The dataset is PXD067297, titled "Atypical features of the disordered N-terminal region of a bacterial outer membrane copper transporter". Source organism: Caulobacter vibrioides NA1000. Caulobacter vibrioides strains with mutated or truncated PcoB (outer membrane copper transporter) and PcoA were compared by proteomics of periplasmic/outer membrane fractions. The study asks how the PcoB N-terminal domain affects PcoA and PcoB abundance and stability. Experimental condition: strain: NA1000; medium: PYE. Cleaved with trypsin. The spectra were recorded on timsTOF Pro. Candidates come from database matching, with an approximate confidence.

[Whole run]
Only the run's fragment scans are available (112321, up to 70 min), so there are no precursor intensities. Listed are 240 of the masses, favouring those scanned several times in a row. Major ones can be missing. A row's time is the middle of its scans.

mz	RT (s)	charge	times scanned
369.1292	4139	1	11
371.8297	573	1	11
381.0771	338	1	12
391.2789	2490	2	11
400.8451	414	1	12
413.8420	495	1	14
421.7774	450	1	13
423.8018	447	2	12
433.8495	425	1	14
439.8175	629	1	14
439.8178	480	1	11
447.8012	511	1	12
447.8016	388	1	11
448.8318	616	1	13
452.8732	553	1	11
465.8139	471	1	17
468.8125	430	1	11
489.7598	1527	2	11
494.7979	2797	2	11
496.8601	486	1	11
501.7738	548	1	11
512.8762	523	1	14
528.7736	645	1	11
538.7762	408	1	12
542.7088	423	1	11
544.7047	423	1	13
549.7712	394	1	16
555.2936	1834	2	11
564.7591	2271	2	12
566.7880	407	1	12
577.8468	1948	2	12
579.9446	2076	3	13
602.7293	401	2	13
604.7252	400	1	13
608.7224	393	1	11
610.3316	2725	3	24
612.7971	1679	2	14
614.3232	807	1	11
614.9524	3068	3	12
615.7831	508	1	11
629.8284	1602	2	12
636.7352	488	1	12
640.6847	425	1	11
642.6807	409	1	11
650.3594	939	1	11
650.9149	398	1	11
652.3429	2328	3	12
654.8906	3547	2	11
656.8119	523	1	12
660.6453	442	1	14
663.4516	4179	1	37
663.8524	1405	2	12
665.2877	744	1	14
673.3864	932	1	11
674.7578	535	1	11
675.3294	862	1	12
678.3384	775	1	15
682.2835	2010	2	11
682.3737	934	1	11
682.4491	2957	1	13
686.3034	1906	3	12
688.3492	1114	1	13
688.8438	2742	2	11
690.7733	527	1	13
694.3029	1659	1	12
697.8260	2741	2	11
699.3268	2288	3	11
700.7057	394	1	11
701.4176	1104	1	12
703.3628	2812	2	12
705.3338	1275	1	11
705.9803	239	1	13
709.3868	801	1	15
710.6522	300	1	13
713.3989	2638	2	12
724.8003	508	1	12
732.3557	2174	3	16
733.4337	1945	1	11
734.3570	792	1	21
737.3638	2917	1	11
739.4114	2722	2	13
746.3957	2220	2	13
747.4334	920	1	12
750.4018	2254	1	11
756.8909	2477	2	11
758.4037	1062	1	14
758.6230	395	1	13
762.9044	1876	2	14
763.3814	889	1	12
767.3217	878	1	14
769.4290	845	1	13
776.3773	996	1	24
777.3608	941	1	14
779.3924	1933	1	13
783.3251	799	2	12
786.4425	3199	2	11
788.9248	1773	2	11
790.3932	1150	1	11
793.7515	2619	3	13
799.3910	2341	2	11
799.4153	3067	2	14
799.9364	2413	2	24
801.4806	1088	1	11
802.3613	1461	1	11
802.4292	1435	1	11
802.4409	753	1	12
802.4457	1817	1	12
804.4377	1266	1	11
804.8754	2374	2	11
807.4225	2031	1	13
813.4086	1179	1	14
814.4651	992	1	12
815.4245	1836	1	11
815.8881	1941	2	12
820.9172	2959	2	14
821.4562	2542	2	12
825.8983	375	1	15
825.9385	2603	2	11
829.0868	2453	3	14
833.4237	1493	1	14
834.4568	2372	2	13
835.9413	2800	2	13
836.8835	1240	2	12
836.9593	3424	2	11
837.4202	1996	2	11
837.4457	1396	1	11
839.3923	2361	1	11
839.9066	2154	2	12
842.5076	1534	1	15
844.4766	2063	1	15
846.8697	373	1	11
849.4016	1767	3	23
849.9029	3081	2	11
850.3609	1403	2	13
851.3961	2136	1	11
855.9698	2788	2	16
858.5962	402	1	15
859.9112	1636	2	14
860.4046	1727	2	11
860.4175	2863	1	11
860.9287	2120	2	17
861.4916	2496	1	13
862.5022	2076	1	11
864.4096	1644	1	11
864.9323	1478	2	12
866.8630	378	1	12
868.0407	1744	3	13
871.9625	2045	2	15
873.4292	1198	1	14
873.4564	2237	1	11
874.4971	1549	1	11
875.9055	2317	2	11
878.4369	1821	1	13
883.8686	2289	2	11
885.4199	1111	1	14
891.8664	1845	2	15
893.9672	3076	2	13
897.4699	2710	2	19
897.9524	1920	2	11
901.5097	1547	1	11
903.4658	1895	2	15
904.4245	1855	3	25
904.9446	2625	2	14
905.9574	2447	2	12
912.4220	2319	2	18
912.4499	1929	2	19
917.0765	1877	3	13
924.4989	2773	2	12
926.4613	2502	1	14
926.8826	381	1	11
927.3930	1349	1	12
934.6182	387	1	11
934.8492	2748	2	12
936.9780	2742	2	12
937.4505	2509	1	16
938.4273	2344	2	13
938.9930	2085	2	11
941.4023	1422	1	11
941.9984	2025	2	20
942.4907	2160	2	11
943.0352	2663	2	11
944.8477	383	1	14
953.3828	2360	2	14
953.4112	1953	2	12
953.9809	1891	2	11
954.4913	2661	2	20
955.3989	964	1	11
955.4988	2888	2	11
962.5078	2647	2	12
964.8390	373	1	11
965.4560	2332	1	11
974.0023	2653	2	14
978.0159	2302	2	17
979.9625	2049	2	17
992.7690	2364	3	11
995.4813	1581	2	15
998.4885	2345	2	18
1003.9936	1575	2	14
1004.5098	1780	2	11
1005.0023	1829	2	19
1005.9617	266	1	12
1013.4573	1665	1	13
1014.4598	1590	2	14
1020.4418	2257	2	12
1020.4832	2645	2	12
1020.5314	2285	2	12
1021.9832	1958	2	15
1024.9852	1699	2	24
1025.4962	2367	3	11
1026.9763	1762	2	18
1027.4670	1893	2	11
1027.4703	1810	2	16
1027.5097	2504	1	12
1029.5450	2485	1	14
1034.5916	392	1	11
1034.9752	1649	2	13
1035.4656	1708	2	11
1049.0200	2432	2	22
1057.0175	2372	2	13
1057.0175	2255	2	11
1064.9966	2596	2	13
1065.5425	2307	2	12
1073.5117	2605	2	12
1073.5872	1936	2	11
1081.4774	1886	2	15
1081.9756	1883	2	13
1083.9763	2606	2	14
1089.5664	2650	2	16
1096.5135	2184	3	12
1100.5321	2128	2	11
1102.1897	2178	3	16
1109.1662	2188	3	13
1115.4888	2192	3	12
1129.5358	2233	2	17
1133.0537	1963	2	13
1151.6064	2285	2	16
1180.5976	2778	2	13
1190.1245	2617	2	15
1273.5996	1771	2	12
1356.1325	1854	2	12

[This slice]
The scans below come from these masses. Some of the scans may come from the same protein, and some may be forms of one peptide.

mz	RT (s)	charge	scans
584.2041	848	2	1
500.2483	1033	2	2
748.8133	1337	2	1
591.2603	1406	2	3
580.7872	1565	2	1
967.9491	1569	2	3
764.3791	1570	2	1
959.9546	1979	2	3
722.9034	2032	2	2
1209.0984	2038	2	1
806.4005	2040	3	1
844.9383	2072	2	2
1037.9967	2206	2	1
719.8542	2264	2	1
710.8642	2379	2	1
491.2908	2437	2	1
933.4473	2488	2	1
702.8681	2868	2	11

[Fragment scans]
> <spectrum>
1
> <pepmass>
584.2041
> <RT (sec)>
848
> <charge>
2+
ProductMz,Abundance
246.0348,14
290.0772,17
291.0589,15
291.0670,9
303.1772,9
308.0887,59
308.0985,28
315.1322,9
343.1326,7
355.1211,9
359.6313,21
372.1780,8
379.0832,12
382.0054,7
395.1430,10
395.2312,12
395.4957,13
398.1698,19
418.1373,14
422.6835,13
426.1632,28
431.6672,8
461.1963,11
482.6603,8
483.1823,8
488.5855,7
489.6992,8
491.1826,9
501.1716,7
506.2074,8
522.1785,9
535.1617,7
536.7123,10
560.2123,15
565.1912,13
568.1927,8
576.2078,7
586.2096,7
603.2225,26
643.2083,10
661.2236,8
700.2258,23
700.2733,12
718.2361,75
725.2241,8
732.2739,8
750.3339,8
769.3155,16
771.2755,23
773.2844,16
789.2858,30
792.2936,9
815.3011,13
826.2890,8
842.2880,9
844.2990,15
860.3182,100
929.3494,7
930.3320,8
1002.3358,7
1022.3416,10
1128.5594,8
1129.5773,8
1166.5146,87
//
Best candidate: QGDAAC[+57.0215]DAAC[+57.0215]E, 99%
Peak identities: [(860.3182, "b9"), (718.2361, "b7"), (308.0887, "y2"), (789.2858, "b8"), (426.1632, "b5-NH3"), (603.2225, "b6"), (771.2755, "b8-H2O"), (700.2258, "b7-H2O"), (290.0772, "y2-H2O"), (418.1373, "int(DAAC[+57.0215])"), (565.1912, "y5"), (315.1322, "int(GDAA)"), (355.1211, "b4-NH3"), (725.2241, "y6"), (1002.3358, "b10-H2O")]

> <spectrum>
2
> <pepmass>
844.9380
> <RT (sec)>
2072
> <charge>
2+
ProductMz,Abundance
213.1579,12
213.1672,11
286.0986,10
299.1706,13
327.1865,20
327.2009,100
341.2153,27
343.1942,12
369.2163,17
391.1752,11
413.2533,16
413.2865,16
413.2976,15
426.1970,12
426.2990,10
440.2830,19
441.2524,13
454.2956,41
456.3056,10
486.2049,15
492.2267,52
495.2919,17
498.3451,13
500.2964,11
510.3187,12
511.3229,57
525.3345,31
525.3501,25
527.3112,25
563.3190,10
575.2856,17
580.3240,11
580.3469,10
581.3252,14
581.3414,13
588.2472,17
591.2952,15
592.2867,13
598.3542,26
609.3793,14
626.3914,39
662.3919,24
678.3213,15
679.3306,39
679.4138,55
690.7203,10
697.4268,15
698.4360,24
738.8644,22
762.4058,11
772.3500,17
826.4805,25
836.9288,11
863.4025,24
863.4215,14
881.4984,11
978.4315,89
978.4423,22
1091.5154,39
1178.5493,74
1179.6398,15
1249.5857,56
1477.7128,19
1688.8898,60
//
Best candidate: VINIASIDGQSVTKDE, 99%
Peak identities: [(327.2009, "b3"), (1178.5493, "y11"), (511.3229, "b5"), (1249.5857, "y12"), (492.2267, "y4"), (1091.5154, "y10"), (341.2153, "int(INI)"), (598.3542, "b6"), (863.4025, "y8"), (738.8644, "y14²⁺"), (978.4423, "y9"), (440.2830, "b4"), (1179.6398, "b12-H2O"), (678.3213, "y6"), (591.2952, "y5"), (581.3252, "b6-NH3"), (299.1706, "int(NIA)"), (213.1579, "b2"), (391.1752, "y3"), (762.4058, "b15-H2O²⁺"), (580.3469, "b6-H2O")]

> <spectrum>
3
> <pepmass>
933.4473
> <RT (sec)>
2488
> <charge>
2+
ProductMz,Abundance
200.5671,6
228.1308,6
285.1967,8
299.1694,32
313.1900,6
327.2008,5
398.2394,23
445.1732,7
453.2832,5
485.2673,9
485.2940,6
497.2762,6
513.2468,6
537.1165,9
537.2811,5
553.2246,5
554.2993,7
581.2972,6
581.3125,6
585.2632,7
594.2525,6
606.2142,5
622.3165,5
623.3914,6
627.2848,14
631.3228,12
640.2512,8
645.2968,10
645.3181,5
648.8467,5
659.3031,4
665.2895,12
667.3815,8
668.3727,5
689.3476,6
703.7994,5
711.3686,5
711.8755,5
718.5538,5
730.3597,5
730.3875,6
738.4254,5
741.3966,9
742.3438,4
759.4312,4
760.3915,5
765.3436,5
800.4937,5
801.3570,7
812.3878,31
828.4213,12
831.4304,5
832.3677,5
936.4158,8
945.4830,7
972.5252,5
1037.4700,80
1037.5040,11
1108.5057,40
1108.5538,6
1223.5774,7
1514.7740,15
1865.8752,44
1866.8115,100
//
Best candidate: NIAVSC[+57.0215]IAPGAFASDMNK, 99%
Peak identities: [(1037.4700, "y10"), (1865.8752, "precursor"), (1108.5057, "y11"), (299.1694, "b3"), (812.3878, "b8-NH3"), (398.2394, "b4"), (627.2848, "b6-H2O"), (665.2895, "y6"), (1037.5040, "b11-NH3"), (645.2968, "b6"), (485.2673, "b5"), (594.2525, "y5"), (228.1308, "b2")]

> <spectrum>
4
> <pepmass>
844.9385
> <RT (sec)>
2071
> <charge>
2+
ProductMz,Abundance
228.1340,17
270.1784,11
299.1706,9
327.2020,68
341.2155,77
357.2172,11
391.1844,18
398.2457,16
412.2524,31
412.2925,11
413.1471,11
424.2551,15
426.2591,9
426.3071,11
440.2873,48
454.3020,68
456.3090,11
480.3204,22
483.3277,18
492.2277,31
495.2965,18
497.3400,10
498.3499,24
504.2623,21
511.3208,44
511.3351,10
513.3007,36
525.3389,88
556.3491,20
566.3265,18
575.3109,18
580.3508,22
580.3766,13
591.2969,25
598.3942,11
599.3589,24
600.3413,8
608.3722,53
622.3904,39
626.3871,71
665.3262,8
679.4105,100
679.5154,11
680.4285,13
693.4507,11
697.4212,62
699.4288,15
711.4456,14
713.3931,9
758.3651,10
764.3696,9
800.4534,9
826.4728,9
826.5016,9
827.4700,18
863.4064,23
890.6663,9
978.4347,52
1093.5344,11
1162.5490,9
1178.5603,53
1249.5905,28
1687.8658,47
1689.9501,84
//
Same precursor as scan 2 and at about the same time. Recurring here: scan 2's b5, y3, y4, y5, y8, y9, y11 and y12.
Best candidate: VINIASIDGQSVTKDE, 99%
Peak identities: [(341.2155, "int(INI)"), (327.2020, "b3"), (1178.5603, "y11"), (978.4347, "y9"), (440.2873, "b4"), (511.3208, "b5"), (492.2277, "y4"), (412.2524, "int(INIA)"), (1249.5905, "y12"), (591.2969, "y5"), (863.4064, "y8"), (580.3508, "b6-H2O"), (391.1844, "y3"), (483.3277, "a5"), (711.4456, "b7"), (412.2925, "a4"), (299.1706, "int(NIA)"), (826.4728, "b8")]

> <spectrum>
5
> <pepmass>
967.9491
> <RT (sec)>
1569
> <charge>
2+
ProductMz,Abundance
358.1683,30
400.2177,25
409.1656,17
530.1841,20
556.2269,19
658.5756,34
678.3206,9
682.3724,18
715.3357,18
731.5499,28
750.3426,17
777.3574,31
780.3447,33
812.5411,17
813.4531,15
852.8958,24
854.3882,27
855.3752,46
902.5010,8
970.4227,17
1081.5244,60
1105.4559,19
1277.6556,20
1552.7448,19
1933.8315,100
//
Best candidate: ATVQGPDGQQVPVQM[+15.9949]GSYG, 85%
Peak identities: [(1081.5244, "b11"), (854.3882, "b9"), (400.2177, "b4"), (530.1841, "y5"), (1277.6556, "b13"), (1552.7448, "b15")]

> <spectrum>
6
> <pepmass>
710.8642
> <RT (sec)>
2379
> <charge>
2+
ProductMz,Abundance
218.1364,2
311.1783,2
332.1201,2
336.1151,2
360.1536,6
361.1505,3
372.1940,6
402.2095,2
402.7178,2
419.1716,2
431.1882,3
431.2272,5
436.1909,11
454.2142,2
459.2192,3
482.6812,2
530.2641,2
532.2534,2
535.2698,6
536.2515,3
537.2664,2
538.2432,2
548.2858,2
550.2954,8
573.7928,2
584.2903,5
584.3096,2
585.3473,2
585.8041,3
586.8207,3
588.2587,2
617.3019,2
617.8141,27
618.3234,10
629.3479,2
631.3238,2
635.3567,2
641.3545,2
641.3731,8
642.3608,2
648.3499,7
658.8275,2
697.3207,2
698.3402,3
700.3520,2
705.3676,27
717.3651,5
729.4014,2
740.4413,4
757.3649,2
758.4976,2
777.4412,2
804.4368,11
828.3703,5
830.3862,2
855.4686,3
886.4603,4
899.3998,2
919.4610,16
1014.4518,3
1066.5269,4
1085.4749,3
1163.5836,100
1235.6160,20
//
Best candidate: SVAPFDVGIVNM[+15.9949]R, 99%
Peak identities: [(1163.5836, "y10"), (617.8141, "y11²⁺"), (705.3676, "y6"), (919.4610, "y8"), (804.4368, "y7"), (436.1909, "y3"), (641.3731, "y6-CH4SO"), (648.3499, "y5"), (535.2698, "y4"), (360.1536, "int(PFD)"), (740.4413, "y7-CH4SO"), (886.4603, "b9"), (1066.5269, "y9"), (361.1505, "int(VNM[+15.9949])"), (698.3402, "b7-H2O"), (431.1882, "int(APFD)"), (459.2192, "int(PFDV)"), (855.4686, "y8-CH4SO"), (419.1716, "y3-NH3"), (402.7178, "y7²⁺"), (573.7928, "y10-NH3²⁺"), (631.3238, "y5-NH3"), (658.8275, "y12-NH3²⁺"), (617.3019, "b6")]

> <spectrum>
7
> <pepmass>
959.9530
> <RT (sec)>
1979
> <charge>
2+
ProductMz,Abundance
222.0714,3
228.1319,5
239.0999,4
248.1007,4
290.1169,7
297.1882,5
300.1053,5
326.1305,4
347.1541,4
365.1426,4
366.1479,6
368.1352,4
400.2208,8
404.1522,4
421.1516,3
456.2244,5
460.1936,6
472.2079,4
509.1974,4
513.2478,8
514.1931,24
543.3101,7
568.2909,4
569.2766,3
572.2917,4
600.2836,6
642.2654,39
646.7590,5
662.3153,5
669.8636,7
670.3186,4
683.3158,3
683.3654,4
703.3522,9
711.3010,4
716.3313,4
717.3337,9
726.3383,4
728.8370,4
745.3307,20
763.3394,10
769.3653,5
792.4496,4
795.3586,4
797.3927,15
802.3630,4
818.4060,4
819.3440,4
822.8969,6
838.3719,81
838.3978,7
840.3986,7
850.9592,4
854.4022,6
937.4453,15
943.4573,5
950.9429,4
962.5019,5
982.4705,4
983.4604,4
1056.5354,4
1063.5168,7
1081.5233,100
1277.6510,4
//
Relative to scan 5, this peptide measures about 15.99 Da lighter. The peaks in common include that scan's b4, b9, b11 and b13. Moved by the same mass: that scan's y5 to 514.1931.
Best candidate: ATVQGPDGQQVPVQMGSYG, 99%
Peak identities: [(1081.5233, "b11"), (838.3719, "y8"), (642.2654, "y6"), (514.1931, "y5"), (937.4453, "y9"), (400.2208, "b4"), (513.2478, "int(PVQMG)"), (1063.5168, "b11-H2O"), (854.4022, "b9"), (600.2836, "int(PVQMGS)"), (228.1319, "int(VQ)"), (456.2244, "int(PVQM)"), (1277.6510, "b13"), (950.9429, "precursor-H2O²⁺"), (982.4705, "b10"), (326.1305, "y3"), (365.1426, "y4-H2O"), (726.3383, "b8"), (239.0999, "y2")]

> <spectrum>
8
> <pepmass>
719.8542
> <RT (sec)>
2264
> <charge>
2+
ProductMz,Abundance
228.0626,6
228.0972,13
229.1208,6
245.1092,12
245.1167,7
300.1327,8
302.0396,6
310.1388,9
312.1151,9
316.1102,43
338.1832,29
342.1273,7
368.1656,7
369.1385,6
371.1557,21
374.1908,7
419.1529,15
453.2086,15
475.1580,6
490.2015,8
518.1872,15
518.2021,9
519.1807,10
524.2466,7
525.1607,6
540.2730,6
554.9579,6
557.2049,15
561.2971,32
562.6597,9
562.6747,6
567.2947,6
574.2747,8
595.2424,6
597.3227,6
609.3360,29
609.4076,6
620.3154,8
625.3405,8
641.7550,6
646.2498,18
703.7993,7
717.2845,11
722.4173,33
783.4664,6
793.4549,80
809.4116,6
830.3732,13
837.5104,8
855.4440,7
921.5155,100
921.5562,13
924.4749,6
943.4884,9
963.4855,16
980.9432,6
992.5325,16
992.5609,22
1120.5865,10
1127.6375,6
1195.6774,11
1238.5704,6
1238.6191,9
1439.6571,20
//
Best candidate: AEDMAGAAIYLASR, 99%
Peak identities: [(921.5155, "y9"), (793.4549, "y7"), (316.1102, "b3"), (722.4173, "y6"), (609.3360, "y5"), (992.5609, "y10"), (646.2498, "b7"), (518.1872, "b5"), (557.2049, "b6-H2O"), (830.3732, "b9"), (717.2845, "b8"), (1238.6191, "y12")]

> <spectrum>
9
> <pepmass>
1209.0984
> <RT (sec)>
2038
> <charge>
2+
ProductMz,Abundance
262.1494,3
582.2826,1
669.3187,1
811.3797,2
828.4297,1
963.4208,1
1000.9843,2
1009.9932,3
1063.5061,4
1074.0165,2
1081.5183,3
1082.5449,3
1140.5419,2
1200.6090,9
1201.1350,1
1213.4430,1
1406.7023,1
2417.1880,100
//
Best candidate: ATVQGPDGQQVPVQMGSYGVGVSR, 60%
Peak identities: [(2417.1880, "precursor"), (1063.5061, "b11-H2O"), (1081.5183, "b11"), (262.1494, "y2"), (1000.9843, "y20-NH3²⁺"), (1140.5419, "y11"), (669.3187, "b7")]

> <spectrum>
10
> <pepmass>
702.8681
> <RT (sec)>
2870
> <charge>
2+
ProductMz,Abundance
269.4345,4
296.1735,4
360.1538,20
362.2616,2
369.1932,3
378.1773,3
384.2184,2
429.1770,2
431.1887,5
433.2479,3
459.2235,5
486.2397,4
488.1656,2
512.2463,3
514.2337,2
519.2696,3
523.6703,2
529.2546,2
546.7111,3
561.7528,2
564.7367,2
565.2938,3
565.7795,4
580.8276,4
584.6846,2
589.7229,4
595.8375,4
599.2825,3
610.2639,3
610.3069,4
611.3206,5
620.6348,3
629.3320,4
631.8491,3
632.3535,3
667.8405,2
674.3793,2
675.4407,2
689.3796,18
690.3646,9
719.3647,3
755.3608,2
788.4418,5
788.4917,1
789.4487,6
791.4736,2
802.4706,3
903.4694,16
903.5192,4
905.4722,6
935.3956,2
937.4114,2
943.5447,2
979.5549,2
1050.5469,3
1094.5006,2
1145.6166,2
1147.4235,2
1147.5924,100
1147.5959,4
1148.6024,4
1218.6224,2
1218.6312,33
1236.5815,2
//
Relative to scan 6, the neutral mass is about 15.99 Da lighter. Moved by the same mass: scan 6's y4 to 519.2696, y5 to 632.3535, y6 to 689.3796, y7 to 788.4418, y8 to 903.4694.
Best candidate: SVAPFDVGIVNMR, 99%
Peak identities: [(1147.5924, "y10"), (1218.6312, "y11"), (360.1538, "int(PFD)"), (689.3796, "y6"), (903.4694, "y8"), (459.2235, "int(PFDV)"), (431.1887, "int(APFD)"), (788.4418, "y7"), (1148.6024, "y10 iso1"), (629.3320, "int(PFDVGI)"), (565.7795, "y10-NH3²⁺"), (632.3535, "y5"), (565.2938, "y10-H2O²⁺"), (1050.5469, "y9"), (519.2696, "y4"), (599.2825, "b6-H2O")]

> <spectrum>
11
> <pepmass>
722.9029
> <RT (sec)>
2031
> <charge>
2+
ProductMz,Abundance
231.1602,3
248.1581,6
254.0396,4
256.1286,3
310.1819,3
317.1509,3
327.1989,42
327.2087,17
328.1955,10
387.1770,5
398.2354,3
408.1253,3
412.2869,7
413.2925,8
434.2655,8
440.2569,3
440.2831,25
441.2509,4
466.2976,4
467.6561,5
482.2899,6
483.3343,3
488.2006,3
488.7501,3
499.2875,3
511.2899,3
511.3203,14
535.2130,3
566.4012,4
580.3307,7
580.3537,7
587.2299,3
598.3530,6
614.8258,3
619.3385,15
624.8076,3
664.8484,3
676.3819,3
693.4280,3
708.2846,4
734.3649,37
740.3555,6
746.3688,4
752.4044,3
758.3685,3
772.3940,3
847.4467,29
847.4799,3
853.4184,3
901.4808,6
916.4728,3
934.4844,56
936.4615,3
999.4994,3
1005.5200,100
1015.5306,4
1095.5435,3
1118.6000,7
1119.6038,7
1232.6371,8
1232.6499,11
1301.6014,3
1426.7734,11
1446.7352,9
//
Against scan 2, this peptide measures about 244.07 Da lighter. Shared peaks include that scan's b3, b4, b5 and b6. Shifted by that mass: scan 2's y4 to 248.1581 (y2 here), y8 to 619.3385 (y6 here), y9 to 734.3649 (y7 here), y10 to 847.4467 (y8 here), y11 to 934.4844 (y9 here).
Best candidate: VINIASIDGQSVTK, 99%
Peak identities: [(1005.5200, "y10"), (934.4844, "y9"), (327.1989, "b3"), (734.3649, "y7"), (847.4467, "y8"), (440.2831, "b4"), (619.3385, "y6"), (511.3203, "b5"), (1232.6499, "y12"), (434.2655, "y4"), (1119.6038, "y11 iso1"), (412.2869, "a4"), (1118.6000, "y11"), (580.3537, "b6-H2O"), (598.3530, "b6"), (248.1581, "y2"), (310.1819, "b3-NH3"), (693.4280, "b7-H2O"), (664.8484, "y13-NH3²⁺"), (916.4728, "y9-H2O")]

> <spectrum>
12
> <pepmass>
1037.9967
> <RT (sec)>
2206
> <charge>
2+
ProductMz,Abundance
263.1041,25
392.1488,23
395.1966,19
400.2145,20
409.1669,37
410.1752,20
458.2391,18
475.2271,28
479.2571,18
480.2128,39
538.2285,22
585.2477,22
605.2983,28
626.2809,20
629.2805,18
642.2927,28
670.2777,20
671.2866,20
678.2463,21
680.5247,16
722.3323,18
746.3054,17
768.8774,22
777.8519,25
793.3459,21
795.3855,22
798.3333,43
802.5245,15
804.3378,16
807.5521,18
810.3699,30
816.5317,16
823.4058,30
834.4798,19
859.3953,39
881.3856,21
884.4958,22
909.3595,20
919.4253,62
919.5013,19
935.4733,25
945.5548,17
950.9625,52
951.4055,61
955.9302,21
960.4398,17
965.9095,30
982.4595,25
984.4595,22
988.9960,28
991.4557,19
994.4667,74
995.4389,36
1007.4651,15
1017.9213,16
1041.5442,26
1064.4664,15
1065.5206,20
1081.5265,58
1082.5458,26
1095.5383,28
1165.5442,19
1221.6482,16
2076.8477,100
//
Compared with scan 7, the neutral mass is about 156.09 Da heavier. Recurring here: that scan's b4, b10 and b11. Shifted by that mass: that scan's y2 to 395.1966 (y4 here), y5 to 670.2777 (y7 here), y8 to 994.4667 (y10 here).
Best candidate: ATVQGPDGQQVPVQMGSYGVG, 90%
Peak identities: [(994.4667, "y10"), (1081.5265, "b11"), (798.3333, "y8"), (982.4595, "b10"), (400.2145, "b4"), (670.2777, "y7"), (395.1966, "y4")]

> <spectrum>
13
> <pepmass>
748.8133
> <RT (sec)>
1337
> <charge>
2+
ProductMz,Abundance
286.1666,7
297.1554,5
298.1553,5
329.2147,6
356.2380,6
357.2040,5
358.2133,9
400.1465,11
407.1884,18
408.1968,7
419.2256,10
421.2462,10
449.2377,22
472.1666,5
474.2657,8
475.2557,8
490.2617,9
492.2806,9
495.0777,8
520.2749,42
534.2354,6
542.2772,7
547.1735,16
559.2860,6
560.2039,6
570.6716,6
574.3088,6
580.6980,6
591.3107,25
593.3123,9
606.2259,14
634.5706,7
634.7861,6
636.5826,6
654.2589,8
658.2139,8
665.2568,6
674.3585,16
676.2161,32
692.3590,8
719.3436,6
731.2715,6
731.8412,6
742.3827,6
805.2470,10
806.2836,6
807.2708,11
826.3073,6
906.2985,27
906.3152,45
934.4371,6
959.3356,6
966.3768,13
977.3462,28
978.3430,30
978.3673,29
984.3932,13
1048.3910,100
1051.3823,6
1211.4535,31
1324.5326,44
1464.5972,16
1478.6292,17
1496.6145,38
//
Best candidate: TALYAATEEM[+15.9949]HDE, 99%
Peak identities: [(1048.3910, "y9"), (906.3152, "y7"), (1324.5326, "y11"), (520.2749, "b5"), (1496.6145, "precursor"), (676.2161, "y5"), (1211.4535, "y10"), (978.3430, "y8 iso1"), (977.3462, "y8"), (591.3107, "b6"), (449.2377, "b4"), (407.1884, "int(YAAT)"), (674.3585, "b7-H2O"), (547.1735, "y4"), (606.2259, "y10²⁺"), (984.3932, "y9-CH4SO"), (400.1465, "y3"), (421.2462, "a4"), (419.2256, "int(ALYA)"), (492.2806, "a5"), (658.2139, "y5-H2O"), (692.3590, "b7"), (959.3356, "y8-H2O")]

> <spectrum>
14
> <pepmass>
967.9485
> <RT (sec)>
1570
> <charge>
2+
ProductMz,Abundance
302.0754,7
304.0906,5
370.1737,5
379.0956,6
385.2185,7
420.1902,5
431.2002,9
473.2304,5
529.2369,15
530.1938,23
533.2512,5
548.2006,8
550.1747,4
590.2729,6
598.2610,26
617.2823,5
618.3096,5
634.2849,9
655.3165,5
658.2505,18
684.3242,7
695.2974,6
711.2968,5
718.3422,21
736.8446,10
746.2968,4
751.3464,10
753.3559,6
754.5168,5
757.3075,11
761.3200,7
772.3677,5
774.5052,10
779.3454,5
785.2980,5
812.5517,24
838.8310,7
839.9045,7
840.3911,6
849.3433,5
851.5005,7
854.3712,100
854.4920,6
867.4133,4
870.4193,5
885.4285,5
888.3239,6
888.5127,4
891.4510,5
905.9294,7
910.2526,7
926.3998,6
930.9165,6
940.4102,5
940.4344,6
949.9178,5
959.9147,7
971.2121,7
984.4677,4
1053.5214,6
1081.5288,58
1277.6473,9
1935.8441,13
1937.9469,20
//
Same precursor as scan 5 and at about the same time. Shared peaks include that scan's b11, b13 and y5.
Best candidate: ATVQGPDGQQVPVQM[+15.9949]GSYG, 60%
Peak identities: [(854.3712, "y8"), (1081.5288, "b11"), (530.1938, "y5"), (658.2505, "y6"), (1277.6473, "b13")]

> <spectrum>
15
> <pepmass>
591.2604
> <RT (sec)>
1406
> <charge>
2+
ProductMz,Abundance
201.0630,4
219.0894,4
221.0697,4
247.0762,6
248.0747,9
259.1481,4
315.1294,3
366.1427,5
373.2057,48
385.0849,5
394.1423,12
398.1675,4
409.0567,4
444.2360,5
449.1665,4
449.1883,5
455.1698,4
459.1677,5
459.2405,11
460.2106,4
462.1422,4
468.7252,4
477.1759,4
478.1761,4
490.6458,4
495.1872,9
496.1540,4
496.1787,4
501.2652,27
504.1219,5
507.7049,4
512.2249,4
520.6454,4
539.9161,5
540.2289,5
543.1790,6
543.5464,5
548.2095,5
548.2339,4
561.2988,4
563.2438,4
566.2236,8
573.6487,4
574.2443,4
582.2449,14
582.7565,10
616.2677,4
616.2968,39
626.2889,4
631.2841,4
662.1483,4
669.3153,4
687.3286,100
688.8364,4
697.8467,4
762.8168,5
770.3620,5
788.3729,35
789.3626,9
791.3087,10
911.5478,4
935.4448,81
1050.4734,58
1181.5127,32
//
Best candidate: MDFTADGAPEK, 99%
Peak identities: [(687.3286, "y7"), (935.4448, "y9"), (1050.4734, "y10"), (373.2057, "y3"), (616.2968, "y6"), (788.3729, "y8"), (1181.5127, "precursor"), (501.2652, "y5"), (582.2449, "precursor-H2O²⁺"), (394.1423, "b3"), (791.3087, "b8-H2O"), (582.7565, "precursor-NH3²⁺"), (495.1872, "b4"), (566.2236, "b5"), (247.0762, "b2"), (548.2095, "b5-H2O"), (366.1427, "a3"), (770.3620, "y8-H2O"), (477.1759, "b4-H2O"), (669.3153, "y7-H2O"), (315.1294, "int(ADGA)")]

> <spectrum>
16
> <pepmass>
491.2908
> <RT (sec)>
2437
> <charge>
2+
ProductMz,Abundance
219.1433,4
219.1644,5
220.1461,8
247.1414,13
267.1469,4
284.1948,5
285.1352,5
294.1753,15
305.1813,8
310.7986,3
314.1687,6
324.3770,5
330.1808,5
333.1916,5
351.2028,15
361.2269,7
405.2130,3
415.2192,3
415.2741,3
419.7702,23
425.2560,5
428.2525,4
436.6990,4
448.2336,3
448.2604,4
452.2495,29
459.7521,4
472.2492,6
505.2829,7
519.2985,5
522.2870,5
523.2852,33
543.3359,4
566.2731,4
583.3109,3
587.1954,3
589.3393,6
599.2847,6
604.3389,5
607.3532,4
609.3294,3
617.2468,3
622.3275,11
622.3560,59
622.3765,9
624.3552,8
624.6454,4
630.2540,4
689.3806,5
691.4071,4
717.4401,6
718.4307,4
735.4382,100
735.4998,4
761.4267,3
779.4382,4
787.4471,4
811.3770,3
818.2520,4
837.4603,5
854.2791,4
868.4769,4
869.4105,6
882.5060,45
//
Best candidate: VFLVATGFK, 99%
Peak identities: [(735.4382, "y7"), (622.3560, "y6"), (882.5060, "y8"), (523.2852, "y5"), (452.2495, "y4"), (351.2028, "y3"), (247.1414, "b2"), (505.2829, "y5-H2O"), (604.3389, "y6-H2O"), (333.1916, "y3-H2O"), (284.1948, "int(LVA)")]

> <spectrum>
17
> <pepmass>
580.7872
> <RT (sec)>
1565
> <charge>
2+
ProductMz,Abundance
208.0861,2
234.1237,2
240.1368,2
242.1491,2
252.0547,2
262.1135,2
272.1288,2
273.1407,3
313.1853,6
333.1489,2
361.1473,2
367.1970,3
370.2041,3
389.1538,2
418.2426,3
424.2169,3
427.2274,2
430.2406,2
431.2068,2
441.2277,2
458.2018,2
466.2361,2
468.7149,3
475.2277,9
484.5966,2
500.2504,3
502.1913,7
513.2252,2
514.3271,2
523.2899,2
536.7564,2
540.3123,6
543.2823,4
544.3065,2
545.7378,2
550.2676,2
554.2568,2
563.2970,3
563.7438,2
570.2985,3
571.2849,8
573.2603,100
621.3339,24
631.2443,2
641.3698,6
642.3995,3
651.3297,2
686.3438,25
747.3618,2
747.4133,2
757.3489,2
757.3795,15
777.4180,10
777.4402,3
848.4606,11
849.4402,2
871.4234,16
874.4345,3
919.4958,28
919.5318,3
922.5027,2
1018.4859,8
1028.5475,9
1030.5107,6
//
Best candidate: AAFNALPEGDR, 99%
Peak identities: [(573.2603, "y5"), (686.3438, "y6"), (871.4234, "b9"), (757.3795, "y7"), (475.2277, "b5"), (1018.4859, "y9"), (571.2849, "b6-NH3"), (570.2985, "b6-H2O"), (458.2018, "b5-NH3"), (536.7564, "y10-NH3²⁺")]

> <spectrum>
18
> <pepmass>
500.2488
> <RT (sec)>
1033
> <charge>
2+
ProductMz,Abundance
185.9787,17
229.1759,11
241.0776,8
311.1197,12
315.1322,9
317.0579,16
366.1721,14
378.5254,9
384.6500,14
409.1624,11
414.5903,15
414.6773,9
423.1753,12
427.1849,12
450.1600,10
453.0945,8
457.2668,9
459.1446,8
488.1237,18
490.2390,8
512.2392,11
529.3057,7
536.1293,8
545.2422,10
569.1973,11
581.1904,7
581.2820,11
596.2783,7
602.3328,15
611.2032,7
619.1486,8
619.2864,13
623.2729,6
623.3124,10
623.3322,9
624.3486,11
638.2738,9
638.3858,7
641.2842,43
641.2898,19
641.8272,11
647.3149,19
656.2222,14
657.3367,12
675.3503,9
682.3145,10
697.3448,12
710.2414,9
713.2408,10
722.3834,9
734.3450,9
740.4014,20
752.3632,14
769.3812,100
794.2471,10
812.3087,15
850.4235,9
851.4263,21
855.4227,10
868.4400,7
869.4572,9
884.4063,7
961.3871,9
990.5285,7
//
Best candidate: MVKPPAGGNE, 80%
Peak identities: [(769.3812, "y8"), (851.4263, "y9-NH3"), (641.2898, "y7"), (752.3632, "y8-NH3"), (624.3486, "b6"), (868.4400, "y9"), (623.2729, "y7-H2O")]

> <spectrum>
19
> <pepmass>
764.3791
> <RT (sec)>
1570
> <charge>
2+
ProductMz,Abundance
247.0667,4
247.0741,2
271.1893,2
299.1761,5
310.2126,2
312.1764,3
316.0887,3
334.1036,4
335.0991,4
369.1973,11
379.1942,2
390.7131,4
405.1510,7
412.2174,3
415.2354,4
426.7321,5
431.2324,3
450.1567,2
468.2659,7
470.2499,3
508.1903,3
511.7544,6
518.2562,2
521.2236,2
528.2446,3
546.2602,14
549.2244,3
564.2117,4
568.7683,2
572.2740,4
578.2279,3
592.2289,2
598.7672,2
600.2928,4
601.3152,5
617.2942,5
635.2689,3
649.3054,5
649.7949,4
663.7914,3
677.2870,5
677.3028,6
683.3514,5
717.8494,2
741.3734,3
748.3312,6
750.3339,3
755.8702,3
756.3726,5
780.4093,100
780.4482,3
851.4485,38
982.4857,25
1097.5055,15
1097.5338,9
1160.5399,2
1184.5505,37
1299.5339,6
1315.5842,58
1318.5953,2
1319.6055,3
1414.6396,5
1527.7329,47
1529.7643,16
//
Best candidate: LVMSDMAPNTVGHR, 90%
Peak identities: [(780.4093, "y7"), (1315.5842, "y12"), (1527.7329, "precursor"), (851.4485, "y8"), (1184.5505, "y11"), (982.4857, "y9"), (1097.5055, "y10"), (546.2602, "b5"), (369.1973, "y3"), (468.2659, "y4"), (677.3028, "b6"), (748.3312, "b7"), (649.3054, "y12-H2O²⁺"), (756.3726, "precursor-NH3²⁺ iso1"), (683.3514, "y6"), (1414.6396, "y13"), (390.7131, "y7²⁺"), (649.7949, "y12-NH3²⁺"), (334.1036, "int(MSD)"), (755.8702, "precursor-NH3²⁺"), (528.2446, "b5-H2O"), (431.2324, "b4"), (312.1764, "y2"), (412.2174, "int(PNTV)"), (247.0741, "int(DM)")]

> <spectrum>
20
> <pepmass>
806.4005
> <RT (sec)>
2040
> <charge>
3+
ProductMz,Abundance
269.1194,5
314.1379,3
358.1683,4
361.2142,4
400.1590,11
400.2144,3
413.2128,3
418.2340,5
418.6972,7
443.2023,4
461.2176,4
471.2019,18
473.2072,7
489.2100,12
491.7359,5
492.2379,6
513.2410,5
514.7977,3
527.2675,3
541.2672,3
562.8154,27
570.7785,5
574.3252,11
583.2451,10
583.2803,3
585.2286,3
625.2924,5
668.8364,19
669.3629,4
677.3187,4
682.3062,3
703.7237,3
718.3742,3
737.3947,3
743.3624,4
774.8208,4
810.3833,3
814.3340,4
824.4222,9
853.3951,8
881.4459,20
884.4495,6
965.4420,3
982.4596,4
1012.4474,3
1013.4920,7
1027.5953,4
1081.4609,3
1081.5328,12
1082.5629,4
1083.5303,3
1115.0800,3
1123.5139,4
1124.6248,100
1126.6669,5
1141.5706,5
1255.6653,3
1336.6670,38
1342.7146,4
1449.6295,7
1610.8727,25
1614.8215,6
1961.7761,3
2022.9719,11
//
Compared with scan 12, this peptide measures about 342.20 Da heavier. Shared peaks include scan 12's b4, b10 and b11. Moved by the same mass: scan 12's y4 to 737.3947 (y7 here), y10 to 1336.6670 (y13 here).
Best candidate: ATVQGPDGQQVPVQMGSYGVGVSR, 90%
Peak identities: [(1336.6670, "y13"), (881.4459, "y9"), (668.8364, "y13²⁺"), (1081.5328, "b11"), (574.3252, "y6"), (824.4222, "y8"), (570.7785, "y11²⁺"), (418.2340, "y4"), (625.2924, "int(PDGQQV)"), (361.2142, "y3"), (1123.5139, "y11-NH3"), (982.4596, "b10"), (400.2144, "b4"), (413.2128, "int(GQQV)"), (965.4420, "b10-NH3"), (718.3742, "y14²⁺"), (737.3947, "y7")]

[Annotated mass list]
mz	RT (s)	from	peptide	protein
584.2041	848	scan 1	QGDAAC[+57.0215]DAAC[+57.0215]E	proS
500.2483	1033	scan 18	MVKPPAGGNE (uncertain)	rlmE, if the peptide is right
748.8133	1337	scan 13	TALYAATEEM[+15.9949]HDE	proS
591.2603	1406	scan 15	MDFTADGAPEK	rlmE
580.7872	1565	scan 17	AAFNALPEGDR	proS
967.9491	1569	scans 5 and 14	ATVQGPDGQQVPVQM[+15.9949]GSYG	proS
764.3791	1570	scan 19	LVMSDMAPNTVGHR	rlmE
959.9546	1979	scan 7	ATVQGPDGQQVPVQMGSYG	proS
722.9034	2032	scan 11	VINIASIDGQSVTK	D-xylose 1-dehydrogenase (A0A0H3C8G0)
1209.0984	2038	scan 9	ATVQGPDGQQVPVQMGSYGVGVSR (uncertain)	proS, if the peptide is right
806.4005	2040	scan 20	ATVQGPDGQQVPVQMGSYGVGVSR	proS
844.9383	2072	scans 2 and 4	VINIASIDGQSVTKDE	D-xylose 1-dehydrogenase (A0A0H3C8G0)
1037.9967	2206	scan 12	ATVQGPDGQQVPVQMGSYGVG	proS
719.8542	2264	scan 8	AEDMAGAAIYLASR	D-xylose 1-dehydrogenase (A0A0H3C8G0)
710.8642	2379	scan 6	SVAPFDVGIVNM[+15.9949]R	proS
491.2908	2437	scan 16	VFLVATGFK	rlmE
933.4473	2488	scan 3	NIAVSC[+57.0215]IAPGAFASDMNK	D-xylose 1-dehydrogenase (A0A0H3C8G0)
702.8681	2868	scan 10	SVAPFDVGIVNMR	proS

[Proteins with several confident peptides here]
- Scans 1, 5, 6, 7, 10, 12, 13, 17 and 20: 7 peptides of Proline--tRNA ligase (proS, B8GWT1). These scans cover residues 252-275, 299-322 and 342-365 of its 443 residues. Scans 9 and 14 may belong here too.
- Scans 2, 3, 4, 8 and 11: 4 peptides of D-xylose 1-dehydrogenase (CCNA_01642, A0A0H3C8G0). These scans cover residues 143-158, 184-201 and 222-235 of its 255 residues.
- Scans 15, 16 and 19: 3 peptides of Ribosomal RNA large subunit methyltransferase E (rlmE, Q9A7V4). These scans cover residues 115-125, 136-149 and 216-224 of its 226 residues. Scan 18 may belong here too.